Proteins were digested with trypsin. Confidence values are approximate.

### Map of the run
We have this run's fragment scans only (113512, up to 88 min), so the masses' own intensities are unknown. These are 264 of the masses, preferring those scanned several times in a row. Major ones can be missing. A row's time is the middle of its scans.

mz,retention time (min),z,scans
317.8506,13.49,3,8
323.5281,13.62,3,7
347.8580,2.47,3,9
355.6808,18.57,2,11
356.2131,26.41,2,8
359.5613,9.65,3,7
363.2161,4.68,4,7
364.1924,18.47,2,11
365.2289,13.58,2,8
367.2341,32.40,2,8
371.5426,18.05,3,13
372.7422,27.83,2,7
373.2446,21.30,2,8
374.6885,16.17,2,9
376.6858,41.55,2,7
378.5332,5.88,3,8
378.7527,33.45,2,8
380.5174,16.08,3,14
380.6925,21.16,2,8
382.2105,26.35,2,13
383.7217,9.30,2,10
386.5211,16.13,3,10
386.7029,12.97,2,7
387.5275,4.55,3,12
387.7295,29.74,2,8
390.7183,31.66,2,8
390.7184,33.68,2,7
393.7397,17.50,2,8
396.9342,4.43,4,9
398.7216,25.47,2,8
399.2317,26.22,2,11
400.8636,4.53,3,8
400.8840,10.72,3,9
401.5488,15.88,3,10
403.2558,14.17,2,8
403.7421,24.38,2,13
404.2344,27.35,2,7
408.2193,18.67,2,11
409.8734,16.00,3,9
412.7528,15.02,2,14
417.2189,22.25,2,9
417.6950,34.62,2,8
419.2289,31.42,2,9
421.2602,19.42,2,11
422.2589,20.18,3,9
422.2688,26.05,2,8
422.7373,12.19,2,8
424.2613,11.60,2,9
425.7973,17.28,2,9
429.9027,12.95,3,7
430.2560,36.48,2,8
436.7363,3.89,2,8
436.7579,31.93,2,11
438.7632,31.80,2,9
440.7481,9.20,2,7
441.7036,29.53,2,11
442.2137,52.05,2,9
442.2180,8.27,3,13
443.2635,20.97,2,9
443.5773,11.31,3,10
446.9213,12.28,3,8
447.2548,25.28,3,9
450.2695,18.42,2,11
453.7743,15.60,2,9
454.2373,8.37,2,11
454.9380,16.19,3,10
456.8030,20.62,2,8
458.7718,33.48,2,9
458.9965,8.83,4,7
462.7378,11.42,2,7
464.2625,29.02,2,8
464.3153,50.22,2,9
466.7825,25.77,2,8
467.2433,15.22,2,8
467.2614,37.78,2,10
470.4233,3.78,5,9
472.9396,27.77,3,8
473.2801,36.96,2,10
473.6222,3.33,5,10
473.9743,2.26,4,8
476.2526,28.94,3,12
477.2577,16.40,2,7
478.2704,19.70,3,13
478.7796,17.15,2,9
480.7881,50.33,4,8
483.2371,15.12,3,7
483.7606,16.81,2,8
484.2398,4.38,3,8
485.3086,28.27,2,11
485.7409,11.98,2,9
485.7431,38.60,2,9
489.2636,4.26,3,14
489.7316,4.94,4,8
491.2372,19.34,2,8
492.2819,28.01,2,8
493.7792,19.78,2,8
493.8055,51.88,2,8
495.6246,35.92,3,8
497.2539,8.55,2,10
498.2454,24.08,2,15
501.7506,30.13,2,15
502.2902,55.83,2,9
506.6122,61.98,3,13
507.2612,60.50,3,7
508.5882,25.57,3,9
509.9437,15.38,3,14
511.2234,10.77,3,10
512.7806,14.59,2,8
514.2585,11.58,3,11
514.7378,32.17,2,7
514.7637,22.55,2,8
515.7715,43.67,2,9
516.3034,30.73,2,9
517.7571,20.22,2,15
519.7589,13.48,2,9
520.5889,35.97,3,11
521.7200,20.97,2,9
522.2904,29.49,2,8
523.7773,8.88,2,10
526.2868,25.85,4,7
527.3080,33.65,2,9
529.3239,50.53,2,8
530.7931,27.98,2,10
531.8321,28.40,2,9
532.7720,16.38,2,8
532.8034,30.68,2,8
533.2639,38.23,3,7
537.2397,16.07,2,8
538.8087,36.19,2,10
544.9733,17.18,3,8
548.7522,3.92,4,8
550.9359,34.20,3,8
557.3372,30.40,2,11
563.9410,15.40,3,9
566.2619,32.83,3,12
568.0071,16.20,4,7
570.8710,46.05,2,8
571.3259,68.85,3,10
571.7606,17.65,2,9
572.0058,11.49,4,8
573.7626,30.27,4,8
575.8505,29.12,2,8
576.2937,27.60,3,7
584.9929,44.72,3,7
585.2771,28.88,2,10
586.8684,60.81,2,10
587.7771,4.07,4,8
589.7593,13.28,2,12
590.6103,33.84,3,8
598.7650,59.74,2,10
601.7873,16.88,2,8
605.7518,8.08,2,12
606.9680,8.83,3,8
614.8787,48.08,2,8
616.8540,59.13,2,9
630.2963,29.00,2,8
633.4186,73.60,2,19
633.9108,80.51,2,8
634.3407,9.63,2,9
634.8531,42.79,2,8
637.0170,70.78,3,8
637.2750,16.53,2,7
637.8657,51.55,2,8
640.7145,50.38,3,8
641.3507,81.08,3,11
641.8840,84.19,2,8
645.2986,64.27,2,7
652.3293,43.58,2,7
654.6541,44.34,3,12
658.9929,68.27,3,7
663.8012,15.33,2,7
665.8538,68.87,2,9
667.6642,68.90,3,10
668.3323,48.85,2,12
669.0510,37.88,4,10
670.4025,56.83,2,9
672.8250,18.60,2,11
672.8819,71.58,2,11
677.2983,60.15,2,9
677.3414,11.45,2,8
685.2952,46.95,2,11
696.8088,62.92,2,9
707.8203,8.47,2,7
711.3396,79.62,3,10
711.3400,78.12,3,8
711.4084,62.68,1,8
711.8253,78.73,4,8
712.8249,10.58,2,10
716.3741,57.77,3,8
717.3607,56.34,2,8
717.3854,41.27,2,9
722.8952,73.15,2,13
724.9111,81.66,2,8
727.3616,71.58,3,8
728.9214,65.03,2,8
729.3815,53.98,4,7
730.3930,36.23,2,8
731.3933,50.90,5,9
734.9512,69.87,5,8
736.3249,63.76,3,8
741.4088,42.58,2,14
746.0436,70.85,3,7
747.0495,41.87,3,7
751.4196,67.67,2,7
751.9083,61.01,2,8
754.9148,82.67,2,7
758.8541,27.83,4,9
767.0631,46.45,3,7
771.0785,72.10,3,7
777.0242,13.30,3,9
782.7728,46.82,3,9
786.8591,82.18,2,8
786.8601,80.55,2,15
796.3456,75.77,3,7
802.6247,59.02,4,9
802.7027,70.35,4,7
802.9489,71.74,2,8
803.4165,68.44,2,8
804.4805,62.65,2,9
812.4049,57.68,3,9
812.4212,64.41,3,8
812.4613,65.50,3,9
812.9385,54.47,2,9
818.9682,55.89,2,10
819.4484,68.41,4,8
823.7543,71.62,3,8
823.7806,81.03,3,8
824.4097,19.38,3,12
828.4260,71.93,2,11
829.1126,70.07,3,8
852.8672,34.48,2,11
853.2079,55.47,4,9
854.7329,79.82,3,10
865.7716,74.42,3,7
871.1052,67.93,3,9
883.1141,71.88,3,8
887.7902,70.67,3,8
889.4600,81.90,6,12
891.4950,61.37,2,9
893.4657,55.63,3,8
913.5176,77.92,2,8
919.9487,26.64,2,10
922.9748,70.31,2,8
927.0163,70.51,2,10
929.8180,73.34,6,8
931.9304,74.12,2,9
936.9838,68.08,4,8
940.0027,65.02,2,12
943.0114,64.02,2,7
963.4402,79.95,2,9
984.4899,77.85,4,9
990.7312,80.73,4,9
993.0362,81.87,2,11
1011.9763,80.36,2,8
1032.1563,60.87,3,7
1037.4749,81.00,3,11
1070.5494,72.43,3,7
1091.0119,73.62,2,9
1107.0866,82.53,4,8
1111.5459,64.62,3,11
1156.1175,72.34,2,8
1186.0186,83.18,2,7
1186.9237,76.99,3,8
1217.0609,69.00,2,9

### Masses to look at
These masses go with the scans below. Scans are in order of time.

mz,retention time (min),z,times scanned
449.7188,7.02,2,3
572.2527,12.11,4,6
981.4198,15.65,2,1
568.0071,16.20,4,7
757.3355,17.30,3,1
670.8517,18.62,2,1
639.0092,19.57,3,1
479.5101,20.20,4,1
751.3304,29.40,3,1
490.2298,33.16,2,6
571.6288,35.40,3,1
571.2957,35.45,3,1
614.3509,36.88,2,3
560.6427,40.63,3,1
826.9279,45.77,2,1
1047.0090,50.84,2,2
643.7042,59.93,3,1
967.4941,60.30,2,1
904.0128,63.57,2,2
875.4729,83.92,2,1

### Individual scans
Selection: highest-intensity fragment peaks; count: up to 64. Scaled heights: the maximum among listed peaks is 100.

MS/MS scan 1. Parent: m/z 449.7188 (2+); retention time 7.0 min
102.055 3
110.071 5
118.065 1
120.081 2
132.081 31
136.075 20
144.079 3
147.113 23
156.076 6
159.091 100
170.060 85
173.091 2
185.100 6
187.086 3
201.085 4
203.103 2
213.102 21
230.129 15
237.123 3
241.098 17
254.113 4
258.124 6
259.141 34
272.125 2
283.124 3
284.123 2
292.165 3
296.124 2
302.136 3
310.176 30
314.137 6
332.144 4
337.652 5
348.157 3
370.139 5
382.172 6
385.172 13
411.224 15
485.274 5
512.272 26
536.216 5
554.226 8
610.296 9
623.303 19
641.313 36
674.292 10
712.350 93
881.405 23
Call: WAETTYK
Probability correct: 99%
What each peak is:
mz,ion
102.055,imm(E)
136.075,imm(Y)
147.113,y1
159.091,imm(W)
203.103,internal TT
230.129,a2
258.124,b2
284.123,internal AET-H2O
292.165,y2-H2O
302.136,internal AET
310.176,y2
314.137,internal ETT-H2O
332.144,internal ETT
411.224,y3
512.272,y4
623.303,y5-H2O
641.313,y5
712.350,y6

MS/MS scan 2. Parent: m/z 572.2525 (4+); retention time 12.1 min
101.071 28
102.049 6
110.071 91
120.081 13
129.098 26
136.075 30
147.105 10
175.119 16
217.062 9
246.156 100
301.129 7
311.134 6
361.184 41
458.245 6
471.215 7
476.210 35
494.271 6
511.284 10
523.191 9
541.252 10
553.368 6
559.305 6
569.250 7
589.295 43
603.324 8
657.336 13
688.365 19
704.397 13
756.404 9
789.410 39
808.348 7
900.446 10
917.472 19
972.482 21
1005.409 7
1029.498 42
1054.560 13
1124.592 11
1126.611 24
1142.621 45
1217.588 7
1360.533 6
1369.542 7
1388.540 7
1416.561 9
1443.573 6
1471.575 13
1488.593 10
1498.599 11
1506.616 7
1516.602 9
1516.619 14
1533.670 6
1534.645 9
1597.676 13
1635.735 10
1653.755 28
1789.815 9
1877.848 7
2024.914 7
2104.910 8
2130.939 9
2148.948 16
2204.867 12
Call: M[+15.9949]NFSHGSYEYHQTVLDN[+0.9840]AR
Probability correct: 98%
What each peak is:
mz,ion
101.071,imm(Q)
110.071,imm(H)
120.081,imm(F)
136.075,imm(Y)
175.119,y1
246.156,y2
301.129,internal YH
361.184,y3
476.210,y4
569.250,b5-CH4SO
589.295,y5
688.365,y6
789.410,y7
900.446,y8-NH3
917.472,y8
1005.409,b9-CH4SO
1217.588,y10
1369.542,b11
1534.645,b13-CH4SO
1635.735,y14-H2O
1653.755,y14
1877.848,y16
2024.914,y17

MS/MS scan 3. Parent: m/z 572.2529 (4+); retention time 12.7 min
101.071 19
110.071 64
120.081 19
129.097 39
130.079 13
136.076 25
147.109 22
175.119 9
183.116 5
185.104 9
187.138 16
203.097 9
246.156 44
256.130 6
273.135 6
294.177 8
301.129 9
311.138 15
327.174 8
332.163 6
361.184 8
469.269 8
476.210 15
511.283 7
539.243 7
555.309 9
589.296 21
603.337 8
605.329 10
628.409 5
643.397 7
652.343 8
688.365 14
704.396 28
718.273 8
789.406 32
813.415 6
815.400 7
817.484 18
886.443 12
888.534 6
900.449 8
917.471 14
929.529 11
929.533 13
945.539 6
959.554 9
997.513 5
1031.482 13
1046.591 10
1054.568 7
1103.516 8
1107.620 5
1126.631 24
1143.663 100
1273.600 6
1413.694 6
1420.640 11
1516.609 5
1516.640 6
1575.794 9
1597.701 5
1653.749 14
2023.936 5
The same precursor as scan 2. Shared peaks include scan 2's y2, y3, y4, y5, y6, y7, y8 and y14.
Call: M[+15.9949]NFSHGSYEYHQTVLDN[+0.9840]AR
Probability correct: 98%
What each peak is:
mz,ion
101.071,imm(Q)
110.071,imm(H)
120.081,imm(F)
136.076,imm(Y)
175.119,y1
246.156,y2
361.184,y3
476.210,y4
589.296,y5
688.365,y6
789.406,y7
900.449,y8-NH3
917.471,y8
1653.749,y14

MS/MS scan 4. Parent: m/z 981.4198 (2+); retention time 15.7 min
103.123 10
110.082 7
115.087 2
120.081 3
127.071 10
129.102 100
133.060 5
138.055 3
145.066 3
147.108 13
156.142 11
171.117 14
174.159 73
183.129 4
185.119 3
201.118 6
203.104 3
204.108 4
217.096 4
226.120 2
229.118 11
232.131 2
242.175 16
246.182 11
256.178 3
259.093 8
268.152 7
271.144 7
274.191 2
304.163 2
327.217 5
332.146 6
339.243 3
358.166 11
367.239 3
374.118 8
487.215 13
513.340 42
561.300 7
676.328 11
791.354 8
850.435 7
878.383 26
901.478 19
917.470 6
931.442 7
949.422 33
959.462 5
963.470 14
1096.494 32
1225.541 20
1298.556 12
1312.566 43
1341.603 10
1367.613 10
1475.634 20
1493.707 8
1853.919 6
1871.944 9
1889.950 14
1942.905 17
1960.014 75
Call: LDEEYSEFASDDEKER
Probability correct: 99%
What each peak is:
mz,ion
120.081,imm(F)
229.118,b2
304.163,y2
358.166,b3
374.118,internal DEE
561.300,y4
676.328,y5
791.354,y6
878.383,y7
949.422,y8
1096.494,y9
1225.541,y10
1312.566,y11
1475.634,y12

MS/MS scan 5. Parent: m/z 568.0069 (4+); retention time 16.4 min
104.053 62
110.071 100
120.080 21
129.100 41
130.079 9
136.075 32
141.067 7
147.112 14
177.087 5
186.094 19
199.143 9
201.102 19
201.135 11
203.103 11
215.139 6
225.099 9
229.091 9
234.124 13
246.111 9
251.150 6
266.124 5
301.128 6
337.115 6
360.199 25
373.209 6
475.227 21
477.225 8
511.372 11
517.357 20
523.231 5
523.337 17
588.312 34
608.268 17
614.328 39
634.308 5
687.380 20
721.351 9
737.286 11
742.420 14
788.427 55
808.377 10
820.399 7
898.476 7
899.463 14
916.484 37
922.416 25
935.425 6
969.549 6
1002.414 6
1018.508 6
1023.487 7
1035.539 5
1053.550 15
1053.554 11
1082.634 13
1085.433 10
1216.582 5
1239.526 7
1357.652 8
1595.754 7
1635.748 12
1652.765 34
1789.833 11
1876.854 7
Call: MNFSHGSYEYHQTVLDNAR
Probability correct: 99%
What each peak is:
mz,ion
104.053,imm(M)
110.071,imm(H)
120.080,imm(F)
136.075,imm(Y)
225.099,internal SH
266.124,internal HQ
301.128,internal YH
360.199,y3
475.227,y4
588.312,y5
687.380,y6
788.427,y7
898.476,y8-H2O
899.463,y8-NH3
916.484,y8
1035.539,y9-H2O
1053.550,y9
1595.754,y13
1635.748,y14-NH3
1652.765,y14
1789.833,y15
1876.854,y16

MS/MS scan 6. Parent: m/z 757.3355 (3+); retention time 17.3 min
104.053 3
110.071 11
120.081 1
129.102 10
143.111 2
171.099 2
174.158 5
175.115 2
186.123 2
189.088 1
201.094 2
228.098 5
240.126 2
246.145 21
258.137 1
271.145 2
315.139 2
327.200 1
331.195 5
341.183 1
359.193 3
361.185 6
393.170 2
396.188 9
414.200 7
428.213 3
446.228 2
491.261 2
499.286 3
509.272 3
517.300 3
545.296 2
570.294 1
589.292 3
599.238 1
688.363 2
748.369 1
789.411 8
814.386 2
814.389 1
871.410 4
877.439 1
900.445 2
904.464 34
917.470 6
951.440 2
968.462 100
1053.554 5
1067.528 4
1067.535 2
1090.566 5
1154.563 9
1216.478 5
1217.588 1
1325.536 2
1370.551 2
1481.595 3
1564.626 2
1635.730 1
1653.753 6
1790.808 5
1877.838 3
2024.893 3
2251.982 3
Compared with scan 5, this peptide measures about 0.99 Da heavier. Moved by the same mass: that scan's y3 to 361.185, y5 to 589.292, y6 to 688.363, y7 to 789.411, y8 to 917.470.
Call: MNFSHGSYEYHQTVLDN[+0.9840]AR
Probability correct: 95%
What each peak is:
mz,ion
104.053,imm(M)
110.071,imm(H)
120.081,imm(F)
361.185,y3
589.292,y5
599.238,b5-H2O
688.363,y6
789.411,y7
900.445,y8-NH3
917.470,y8
1216.478,b10
1217.588,y10
1481.595,b12
1564.626,b13-H2O
1635.730,y14-H2O
1653.753,y14
1790.808,y15
1877.838,y16
2024.893,y17

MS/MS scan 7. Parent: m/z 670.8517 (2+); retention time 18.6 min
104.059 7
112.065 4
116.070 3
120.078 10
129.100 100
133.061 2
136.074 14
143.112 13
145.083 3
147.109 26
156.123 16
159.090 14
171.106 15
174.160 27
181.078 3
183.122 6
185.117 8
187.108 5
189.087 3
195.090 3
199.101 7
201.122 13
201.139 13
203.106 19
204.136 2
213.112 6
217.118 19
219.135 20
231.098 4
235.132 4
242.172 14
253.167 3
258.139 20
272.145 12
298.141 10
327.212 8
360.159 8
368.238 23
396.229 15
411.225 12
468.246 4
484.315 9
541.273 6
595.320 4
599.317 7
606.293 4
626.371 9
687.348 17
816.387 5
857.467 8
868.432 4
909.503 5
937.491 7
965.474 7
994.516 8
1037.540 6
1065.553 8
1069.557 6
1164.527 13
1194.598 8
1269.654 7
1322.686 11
Call: RDPATLPWGAEK
Probability correct: 90%
What each peak is:
mz,ion
159.090,imm(W)
541.273,b5
687.348,y6
937.491,b8
994.516,b9
1065.553,b10
1069.557,y10
1194.598,b11

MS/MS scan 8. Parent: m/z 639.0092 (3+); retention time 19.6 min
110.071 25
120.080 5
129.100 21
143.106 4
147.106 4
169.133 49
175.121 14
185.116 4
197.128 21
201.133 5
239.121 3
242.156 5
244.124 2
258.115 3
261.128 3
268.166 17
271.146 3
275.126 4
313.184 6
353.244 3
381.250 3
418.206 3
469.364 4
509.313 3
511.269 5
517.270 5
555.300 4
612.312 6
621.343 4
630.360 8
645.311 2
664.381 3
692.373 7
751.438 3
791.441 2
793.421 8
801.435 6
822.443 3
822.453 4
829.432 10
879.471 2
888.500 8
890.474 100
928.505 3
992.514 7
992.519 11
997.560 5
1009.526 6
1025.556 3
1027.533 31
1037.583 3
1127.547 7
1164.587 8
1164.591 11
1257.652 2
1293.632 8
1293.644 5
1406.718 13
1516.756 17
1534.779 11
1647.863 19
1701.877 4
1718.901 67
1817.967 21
Call: PVALQIEHHPYLVQDR
Probability correct: 99%
What each peak is:
mz,ion
110.071,imm(H)
169.133,a2
175.121,y1
197.128,b2
268.166,b3
275.126,internal HH
381.250,b4
418.206,y3
509.313,b5
511.269,internal HPYL
517.270,y4
630.360,y5
751.438,b7
793.421,y6
888.500,b8
890.474,y7
997.560,a9
1009.526,y8-H2O
1025.556,b9
1027.533,y8
1164.591,y9
1293.632,y10
1406.718,y11
1516.756,y12-H2O
1534.779,y12
1647.863,y13
1701.877,y14-NH3
1718.901,y14
1817.967,y15

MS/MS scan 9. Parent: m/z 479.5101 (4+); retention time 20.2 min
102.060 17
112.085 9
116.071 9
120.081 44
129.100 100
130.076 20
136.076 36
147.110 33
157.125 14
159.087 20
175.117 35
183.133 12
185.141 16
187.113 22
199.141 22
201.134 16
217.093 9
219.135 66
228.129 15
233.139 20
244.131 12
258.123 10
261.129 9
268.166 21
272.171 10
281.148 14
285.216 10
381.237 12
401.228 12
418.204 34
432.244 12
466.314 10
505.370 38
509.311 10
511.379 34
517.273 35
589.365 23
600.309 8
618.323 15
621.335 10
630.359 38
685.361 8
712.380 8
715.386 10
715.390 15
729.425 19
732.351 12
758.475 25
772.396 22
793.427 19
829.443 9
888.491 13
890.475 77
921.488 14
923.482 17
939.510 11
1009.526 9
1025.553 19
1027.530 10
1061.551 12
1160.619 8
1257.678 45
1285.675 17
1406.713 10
Same neutral mass as scan 8, at another charge. The peaks in common include scan 8's y1, y3, y4, y5, y6, y7, y8 and y11.
Call: PVALQIEHHPYLVQDR
Probability correct: 99%
What each peak is:
mz,ion
136.076,imm(Y)
175.117,y1
268.166,b3
418.204,y3
509.311,b5
517.273,y4
630.359,y5
793.427,y6
888.491,b8
890.475,y7
1009.526,y8-H2O
1025.553,b9
1027.530,y8
1257.678,a11
1285.675,b11
1406.713,y11

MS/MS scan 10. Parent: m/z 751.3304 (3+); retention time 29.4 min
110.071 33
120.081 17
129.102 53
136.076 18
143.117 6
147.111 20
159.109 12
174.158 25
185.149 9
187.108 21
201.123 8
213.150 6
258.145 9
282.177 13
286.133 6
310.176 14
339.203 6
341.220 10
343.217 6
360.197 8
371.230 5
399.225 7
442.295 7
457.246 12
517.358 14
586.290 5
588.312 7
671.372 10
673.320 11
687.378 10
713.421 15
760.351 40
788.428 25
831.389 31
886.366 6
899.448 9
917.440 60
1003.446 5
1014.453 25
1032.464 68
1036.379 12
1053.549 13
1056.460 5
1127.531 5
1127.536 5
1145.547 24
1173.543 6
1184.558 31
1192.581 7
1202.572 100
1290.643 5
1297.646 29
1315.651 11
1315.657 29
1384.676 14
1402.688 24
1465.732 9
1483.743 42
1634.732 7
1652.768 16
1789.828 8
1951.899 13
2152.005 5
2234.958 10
Relative to scan 5, the neutral mass is about 17.03 Da lighter. Shared peaks include scan 5's y3, y5, y6, y7, y9, y14 and y15.
Call: MN[-17.0265]FSHGSYEYHQTVLDNAR
Probability correct: 70%
What each peak is:
mz,ion
110.071,imm(H)
120.081,imm(F)
136.076,imm(Y)
360.197,y3
588.312,y5
687.378,y6
788.428,y7
1036.379,b9
1053.549,y9
1652.768,y14
1789.828,y15

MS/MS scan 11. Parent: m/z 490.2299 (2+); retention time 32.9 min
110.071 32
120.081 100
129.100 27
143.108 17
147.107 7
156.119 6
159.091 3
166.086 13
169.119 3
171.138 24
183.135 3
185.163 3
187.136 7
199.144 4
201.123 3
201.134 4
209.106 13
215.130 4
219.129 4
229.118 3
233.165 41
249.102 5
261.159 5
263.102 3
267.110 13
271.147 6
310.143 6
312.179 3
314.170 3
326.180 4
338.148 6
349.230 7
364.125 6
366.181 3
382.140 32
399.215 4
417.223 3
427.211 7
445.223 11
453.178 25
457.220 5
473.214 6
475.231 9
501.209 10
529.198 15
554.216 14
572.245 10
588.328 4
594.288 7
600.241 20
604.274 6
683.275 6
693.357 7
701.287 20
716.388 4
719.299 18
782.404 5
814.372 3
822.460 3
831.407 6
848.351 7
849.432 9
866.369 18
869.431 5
Call: no reliable match

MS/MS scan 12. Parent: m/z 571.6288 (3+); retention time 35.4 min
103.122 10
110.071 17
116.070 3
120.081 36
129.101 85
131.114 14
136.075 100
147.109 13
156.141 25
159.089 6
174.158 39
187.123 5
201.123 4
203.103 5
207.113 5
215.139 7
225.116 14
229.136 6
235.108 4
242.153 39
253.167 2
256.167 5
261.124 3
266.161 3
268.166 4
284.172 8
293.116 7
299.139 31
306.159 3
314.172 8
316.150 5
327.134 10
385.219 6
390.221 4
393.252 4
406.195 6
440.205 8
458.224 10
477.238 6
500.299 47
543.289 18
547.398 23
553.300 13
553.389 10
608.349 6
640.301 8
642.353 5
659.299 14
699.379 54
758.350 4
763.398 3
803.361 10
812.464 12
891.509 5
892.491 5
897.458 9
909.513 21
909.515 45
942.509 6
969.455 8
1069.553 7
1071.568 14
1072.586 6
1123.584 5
Call: YYELAYPIGVSATHK as its M+1 isotope
Probability correct: 99%
What each peak is:
mz,ion
110.071,imm(H)
129.101,y1-H2O
136.075,imm(Y)
266.161,y2-H2O
268.166,internal PIG
284.172,y2
299.139,a2
314.172,internal ELA
327.134,b2
385.219,y3
406.195,internal YEL
477.238,internal YELA
543.289,y5
640.301,b5
642.353,y6
699.379,y7
803.361,b6
812.464,y8
891.509,y9-H2O
892.491,y9-NH3
909.515,y9
1072.586,y10

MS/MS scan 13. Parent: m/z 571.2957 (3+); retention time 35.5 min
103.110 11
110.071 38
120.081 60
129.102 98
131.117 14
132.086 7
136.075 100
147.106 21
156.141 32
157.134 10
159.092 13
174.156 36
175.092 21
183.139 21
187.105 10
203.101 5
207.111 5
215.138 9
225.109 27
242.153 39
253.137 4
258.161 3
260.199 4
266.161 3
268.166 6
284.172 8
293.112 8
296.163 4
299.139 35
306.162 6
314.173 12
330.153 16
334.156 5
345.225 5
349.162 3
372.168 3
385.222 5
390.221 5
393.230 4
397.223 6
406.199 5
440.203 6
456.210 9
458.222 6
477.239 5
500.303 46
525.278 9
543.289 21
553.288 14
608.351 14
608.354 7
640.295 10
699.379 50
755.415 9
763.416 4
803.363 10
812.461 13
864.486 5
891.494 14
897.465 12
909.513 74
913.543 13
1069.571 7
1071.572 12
Call: YYELAYPIGVSATHK
Probability correct: 95%
What each peak is:
mz,ion
110.071,imm(H)
129.102,y1-H2O
136.075,imm(Y)
266.161,y2-H2O
268.166,internal PIG
284.172,y2
296.163,internal ELA-H2O
299.139,a2
314.173,internal ELA
385.222,y3
406.199,internal YEL
525.278,y5-H2O
543.289,y5
640.295,b5
699.379,y7
803.363,b6
812.461,y8
891.494,y9-H2O
909.513,y9

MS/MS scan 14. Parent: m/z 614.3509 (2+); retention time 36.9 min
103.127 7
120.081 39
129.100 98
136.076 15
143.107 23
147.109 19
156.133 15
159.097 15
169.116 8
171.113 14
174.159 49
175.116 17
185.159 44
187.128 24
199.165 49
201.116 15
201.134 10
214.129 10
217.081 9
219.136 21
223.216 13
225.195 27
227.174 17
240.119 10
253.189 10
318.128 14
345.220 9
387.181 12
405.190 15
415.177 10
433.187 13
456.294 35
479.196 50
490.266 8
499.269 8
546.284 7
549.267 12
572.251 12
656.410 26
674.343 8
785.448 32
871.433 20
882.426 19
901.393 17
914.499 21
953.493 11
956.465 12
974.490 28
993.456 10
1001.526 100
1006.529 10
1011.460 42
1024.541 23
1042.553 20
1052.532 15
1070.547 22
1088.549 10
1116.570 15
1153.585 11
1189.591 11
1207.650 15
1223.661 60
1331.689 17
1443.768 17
Call: LLSEESLPAIR
Probability correct: 99%
What each peak is:
mz,ion
175.116,y1
227.174,b2
456.294,y4
656.410,y6
785.448,y7
914.499,y8
1001.526,y9

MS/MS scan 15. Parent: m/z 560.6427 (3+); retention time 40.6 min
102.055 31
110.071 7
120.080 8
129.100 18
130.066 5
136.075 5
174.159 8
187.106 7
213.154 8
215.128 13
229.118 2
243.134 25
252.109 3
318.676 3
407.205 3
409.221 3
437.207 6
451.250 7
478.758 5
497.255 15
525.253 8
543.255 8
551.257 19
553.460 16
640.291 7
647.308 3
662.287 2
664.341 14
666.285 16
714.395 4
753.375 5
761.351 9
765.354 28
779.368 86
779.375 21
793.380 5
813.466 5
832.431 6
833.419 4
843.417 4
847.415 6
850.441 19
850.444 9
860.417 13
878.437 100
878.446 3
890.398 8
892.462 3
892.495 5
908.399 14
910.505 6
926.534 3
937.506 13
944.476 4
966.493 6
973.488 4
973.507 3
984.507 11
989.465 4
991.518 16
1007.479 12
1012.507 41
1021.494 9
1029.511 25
Call: KPFQVNVLIGGYDTK as its M+1 isotope
Probability correct: 35%
What each peak is:
mz,ion
120.080,imm(F)
129.100,y1-H2O
136.075,imm(Y)
640.291,y6
714.395,b6
753.375,y7
813.466,b7
926.534,b8

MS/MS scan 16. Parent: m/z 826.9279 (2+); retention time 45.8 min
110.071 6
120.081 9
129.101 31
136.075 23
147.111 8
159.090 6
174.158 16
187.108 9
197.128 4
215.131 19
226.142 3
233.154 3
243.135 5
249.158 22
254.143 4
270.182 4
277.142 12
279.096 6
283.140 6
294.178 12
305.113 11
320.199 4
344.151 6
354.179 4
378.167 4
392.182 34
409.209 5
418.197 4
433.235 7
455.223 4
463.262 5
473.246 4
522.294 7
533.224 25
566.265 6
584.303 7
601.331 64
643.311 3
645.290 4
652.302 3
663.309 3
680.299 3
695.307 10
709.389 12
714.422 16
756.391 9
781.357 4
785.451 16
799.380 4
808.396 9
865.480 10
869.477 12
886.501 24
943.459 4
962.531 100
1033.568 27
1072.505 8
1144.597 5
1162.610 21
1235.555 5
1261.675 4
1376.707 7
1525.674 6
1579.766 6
Call: LYDVEFTALPANATK
Probability correct: 99%
What each peak is:
mz,ion
120.081,imm(F)
129.101,y1-H2O
136.075,imm(Y)
147.111,y1
249.158,a2
279.096,internal YD
283.140,internal PAN
354.179,internal PANA
378.167,internal YDV
392.182,b3
455.223,internal PANAT
584.303,y6-NH3
601.331,y6
785.451,y8
869.477,y9-NH3
886.501,y9
1033.568,y10
1144.597,y11-H2O
1162.610,y11
1261.675,y12
1376.707,y13

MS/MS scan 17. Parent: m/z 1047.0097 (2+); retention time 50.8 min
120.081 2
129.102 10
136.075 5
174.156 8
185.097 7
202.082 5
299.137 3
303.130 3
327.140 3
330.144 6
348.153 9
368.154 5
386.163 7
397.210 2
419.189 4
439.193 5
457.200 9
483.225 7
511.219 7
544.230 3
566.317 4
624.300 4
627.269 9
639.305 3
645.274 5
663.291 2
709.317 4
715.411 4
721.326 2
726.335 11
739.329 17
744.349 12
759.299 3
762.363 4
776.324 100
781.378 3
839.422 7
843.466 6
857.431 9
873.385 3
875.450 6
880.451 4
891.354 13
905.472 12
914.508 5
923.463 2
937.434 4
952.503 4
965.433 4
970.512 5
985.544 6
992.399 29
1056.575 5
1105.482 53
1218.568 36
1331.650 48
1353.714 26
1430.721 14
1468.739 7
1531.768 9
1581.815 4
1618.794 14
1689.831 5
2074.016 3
Call: SNTTASTVLIITDPMERDE
Probability correct: 99%
What each peak is:
mz,ion
202.082,b2
303.130,b3
386.163,b4-H2O
419.189,y3
457.200,b5-H2O
663.291,b7
744.349,b8-H2O
759.299,y6-NH3
762.363,b8
776.324,y6
857.431,b9-H2O
875.450,b9
891.354,y7
970.512,b10-H2O
992.399,y8
1105.482,y9
1218.568,y10
1331.650,y11
1430.721,y12
1531.768,y13
1618.794,y14
1689.831,y15

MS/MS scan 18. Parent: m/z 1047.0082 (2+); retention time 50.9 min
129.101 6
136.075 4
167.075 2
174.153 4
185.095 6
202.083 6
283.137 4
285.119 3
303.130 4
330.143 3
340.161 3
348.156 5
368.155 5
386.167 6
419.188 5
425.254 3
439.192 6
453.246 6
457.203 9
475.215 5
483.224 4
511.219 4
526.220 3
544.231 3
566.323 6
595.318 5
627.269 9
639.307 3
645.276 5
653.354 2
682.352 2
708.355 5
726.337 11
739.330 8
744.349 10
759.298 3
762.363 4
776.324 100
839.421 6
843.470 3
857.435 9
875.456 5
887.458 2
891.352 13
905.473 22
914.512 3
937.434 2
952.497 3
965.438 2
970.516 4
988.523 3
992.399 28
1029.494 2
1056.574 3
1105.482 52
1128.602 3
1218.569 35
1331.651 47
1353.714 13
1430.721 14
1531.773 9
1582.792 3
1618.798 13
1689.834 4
Same precursor as scan 17 and at about the same time. Shared peaks include that scan's y8, y9, y10, y11, y12, y13, y14 and y15.
Call: SNTTASTVLIITDPMERDE
Probability correct: 99%
What each peak is:
mz,ion
202.083,b2
285.119,b3-H2O
303.130,b3
386.167,b4-H2O
419.188,y3
457.203,b5-H2O
475.215,b5
544.231,b6-H2O
744.349,b8-H2O
759.298,y6-NH3
762.363,b8
776.324,y6
857.435,b9-H2O
891.352,y7
970.516,b10-H2O
988.523,b10
992.399,y8
1105.482,y9
1218.569,y10
1331.651,y11
1430.721,y12
1531.773,y13
1618.798,y14
1689.834,y15

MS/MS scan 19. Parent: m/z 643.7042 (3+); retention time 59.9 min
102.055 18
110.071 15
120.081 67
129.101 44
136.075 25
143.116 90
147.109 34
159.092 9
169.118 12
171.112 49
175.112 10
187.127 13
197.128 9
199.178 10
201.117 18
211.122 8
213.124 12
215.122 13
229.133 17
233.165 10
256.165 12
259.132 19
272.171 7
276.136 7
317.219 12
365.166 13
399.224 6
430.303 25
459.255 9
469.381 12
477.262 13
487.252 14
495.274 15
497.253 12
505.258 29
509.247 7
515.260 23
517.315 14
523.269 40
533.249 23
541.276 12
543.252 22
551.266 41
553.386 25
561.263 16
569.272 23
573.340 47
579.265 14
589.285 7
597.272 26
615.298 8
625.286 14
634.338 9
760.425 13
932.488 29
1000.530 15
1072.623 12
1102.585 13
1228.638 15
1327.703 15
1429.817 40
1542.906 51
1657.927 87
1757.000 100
Call: AVVDLSNRPFAVIDLGLK as its M+2 isotope
Probability correct: 60%
What each peak is:
mz,ion
120.081,imm(F)
129.101,y1-H2O
143.116,a2
171.112,b2
317.219,y3
399.224,internal AVID
430.303,y4
1429.817,y13
1542.906,y14
1657.927,y15
1757.000,y16

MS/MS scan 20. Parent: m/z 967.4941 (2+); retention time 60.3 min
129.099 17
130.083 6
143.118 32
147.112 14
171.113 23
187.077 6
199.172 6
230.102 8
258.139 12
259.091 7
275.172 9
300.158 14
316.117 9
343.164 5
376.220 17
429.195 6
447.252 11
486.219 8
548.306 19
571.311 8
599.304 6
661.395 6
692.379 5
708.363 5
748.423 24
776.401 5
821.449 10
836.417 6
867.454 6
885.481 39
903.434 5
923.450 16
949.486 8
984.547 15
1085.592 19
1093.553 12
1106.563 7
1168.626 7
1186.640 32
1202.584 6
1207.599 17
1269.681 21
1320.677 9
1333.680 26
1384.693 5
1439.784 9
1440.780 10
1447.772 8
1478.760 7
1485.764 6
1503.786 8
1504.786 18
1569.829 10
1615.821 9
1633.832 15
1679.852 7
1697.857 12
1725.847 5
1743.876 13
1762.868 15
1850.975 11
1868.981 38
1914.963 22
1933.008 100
Call: GVGELSALNGISGAFAEDVK
Probability correct: 90%
What each peak is:
mz,ion
147.112,y1
343.164,b4
708.363,y6
836.417,y8
923.450,y9
1093.553,y11
1207.599,y12
1320.677,y13
1478.760,y15

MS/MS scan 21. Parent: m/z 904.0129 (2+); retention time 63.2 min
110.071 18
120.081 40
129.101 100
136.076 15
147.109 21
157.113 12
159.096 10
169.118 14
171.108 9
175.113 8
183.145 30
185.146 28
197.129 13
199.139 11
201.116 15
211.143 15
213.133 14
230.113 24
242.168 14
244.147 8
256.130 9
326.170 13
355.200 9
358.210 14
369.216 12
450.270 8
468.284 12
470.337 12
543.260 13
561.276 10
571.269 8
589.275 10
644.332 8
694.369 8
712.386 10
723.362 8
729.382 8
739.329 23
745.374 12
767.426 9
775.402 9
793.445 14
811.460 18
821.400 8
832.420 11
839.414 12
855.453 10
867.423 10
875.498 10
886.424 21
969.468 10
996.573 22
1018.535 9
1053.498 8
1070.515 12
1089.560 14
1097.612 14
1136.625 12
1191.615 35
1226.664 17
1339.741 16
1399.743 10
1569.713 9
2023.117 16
Call: VPASLLETPIDLSLKPN
Probability correct: 99%
What each peak is:
mz,ion
197.129,b2
230.113,y2
355.200,b4
358.210,y3
450.270,y8^2
468.284,b5
793.445,b8-H2O
811.460,b8
996.573,y9
1097.612,y10
1136.625,b11
1226.664,y11
1339.741,y12

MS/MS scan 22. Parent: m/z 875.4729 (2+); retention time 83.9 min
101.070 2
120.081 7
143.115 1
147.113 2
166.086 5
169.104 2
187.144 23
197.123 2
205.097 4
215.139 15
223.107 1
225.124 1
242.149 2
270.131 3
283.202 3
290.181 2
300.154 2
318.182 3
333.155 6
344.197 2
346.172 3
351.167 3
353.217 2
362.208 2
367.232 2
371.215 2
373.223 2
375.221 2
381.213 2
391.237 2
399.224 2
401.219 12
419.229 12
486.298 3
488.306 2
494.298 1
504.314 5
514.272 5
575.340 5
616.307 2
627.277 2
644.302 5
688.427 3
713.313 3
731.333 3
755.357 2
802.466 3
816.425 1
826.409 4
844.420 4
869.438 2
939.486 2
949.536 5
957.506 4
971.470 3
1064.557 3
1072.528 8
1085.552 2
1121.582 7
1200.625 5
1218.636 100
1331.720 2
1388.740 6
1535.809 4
Call: TIFGLPGDFNLSLLDK
Probability correct: 99%
What each peak is:
mz,ion
120.081,imm(F)
147.113,y1
187.144,a2
205.097,internal FG
215.139,b2
318.182,internal IFG
344.197,b3-H2O
362.208,b3
375.221,y3
391.237,a4
401.219,b4-H2O
419.229,b4
488.306,y4
575.340,y5
644.302,internal PGDFNL
688.427,y6
802.466,y7
949.536,y8
1064.557,y9
1121.582,y10
1200.625,y11-H2O
1218.636,y11
1331.720,y12
1388.740,y13
1535.809,y14

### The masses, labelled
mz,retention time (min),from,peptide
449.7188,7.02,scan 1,WAETTYK
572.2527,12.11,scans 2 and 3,M[+15.9949]NFSHGSYEYHQTVLDN[+0.9840]AR
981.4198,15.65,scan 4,LDEEYSEFASDDEKER
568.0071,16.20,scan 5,MNFSHGSYEYHQTVLDNAR
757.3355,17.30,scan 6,MNFSHGSYEYHQTVLDN[+0.9840]AR
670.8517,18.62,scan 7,RDPATLPWGAEK
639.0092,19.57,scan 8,PVALQIEHHPYLVQDR
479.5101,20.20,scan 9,PVALQIEHHPYLVQDR
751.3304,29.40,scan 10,MN[-17.0265]FSHGSYEYHQTVLDNAR (uncertain)
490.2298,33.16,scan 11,not assigned
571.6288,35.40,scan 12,YYELAYPIGVSATHK as its M+1 isotope
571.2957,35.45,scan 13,YYELAYPIGVSATHK
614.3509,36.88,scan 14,LLSEESLPAIR
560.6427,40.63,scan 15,KPFQVNVLIGGYDTK as its M+1 isotope (only a guess)
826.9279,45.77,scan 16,LYDVEFTALPANATK
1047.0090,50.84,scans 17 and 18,SNTTASTVLIITDPMERDE
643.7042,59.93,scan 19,AVVDLSNRPFAVIDLGLK as its M+2 isotope (uncertain)
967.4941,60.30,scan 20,GVGELSALNGISGAFAEDVK
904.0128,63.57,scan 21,VPASLLETPIDLSLKPN
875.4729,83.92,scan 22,TIFGLPGDFNLSLLDK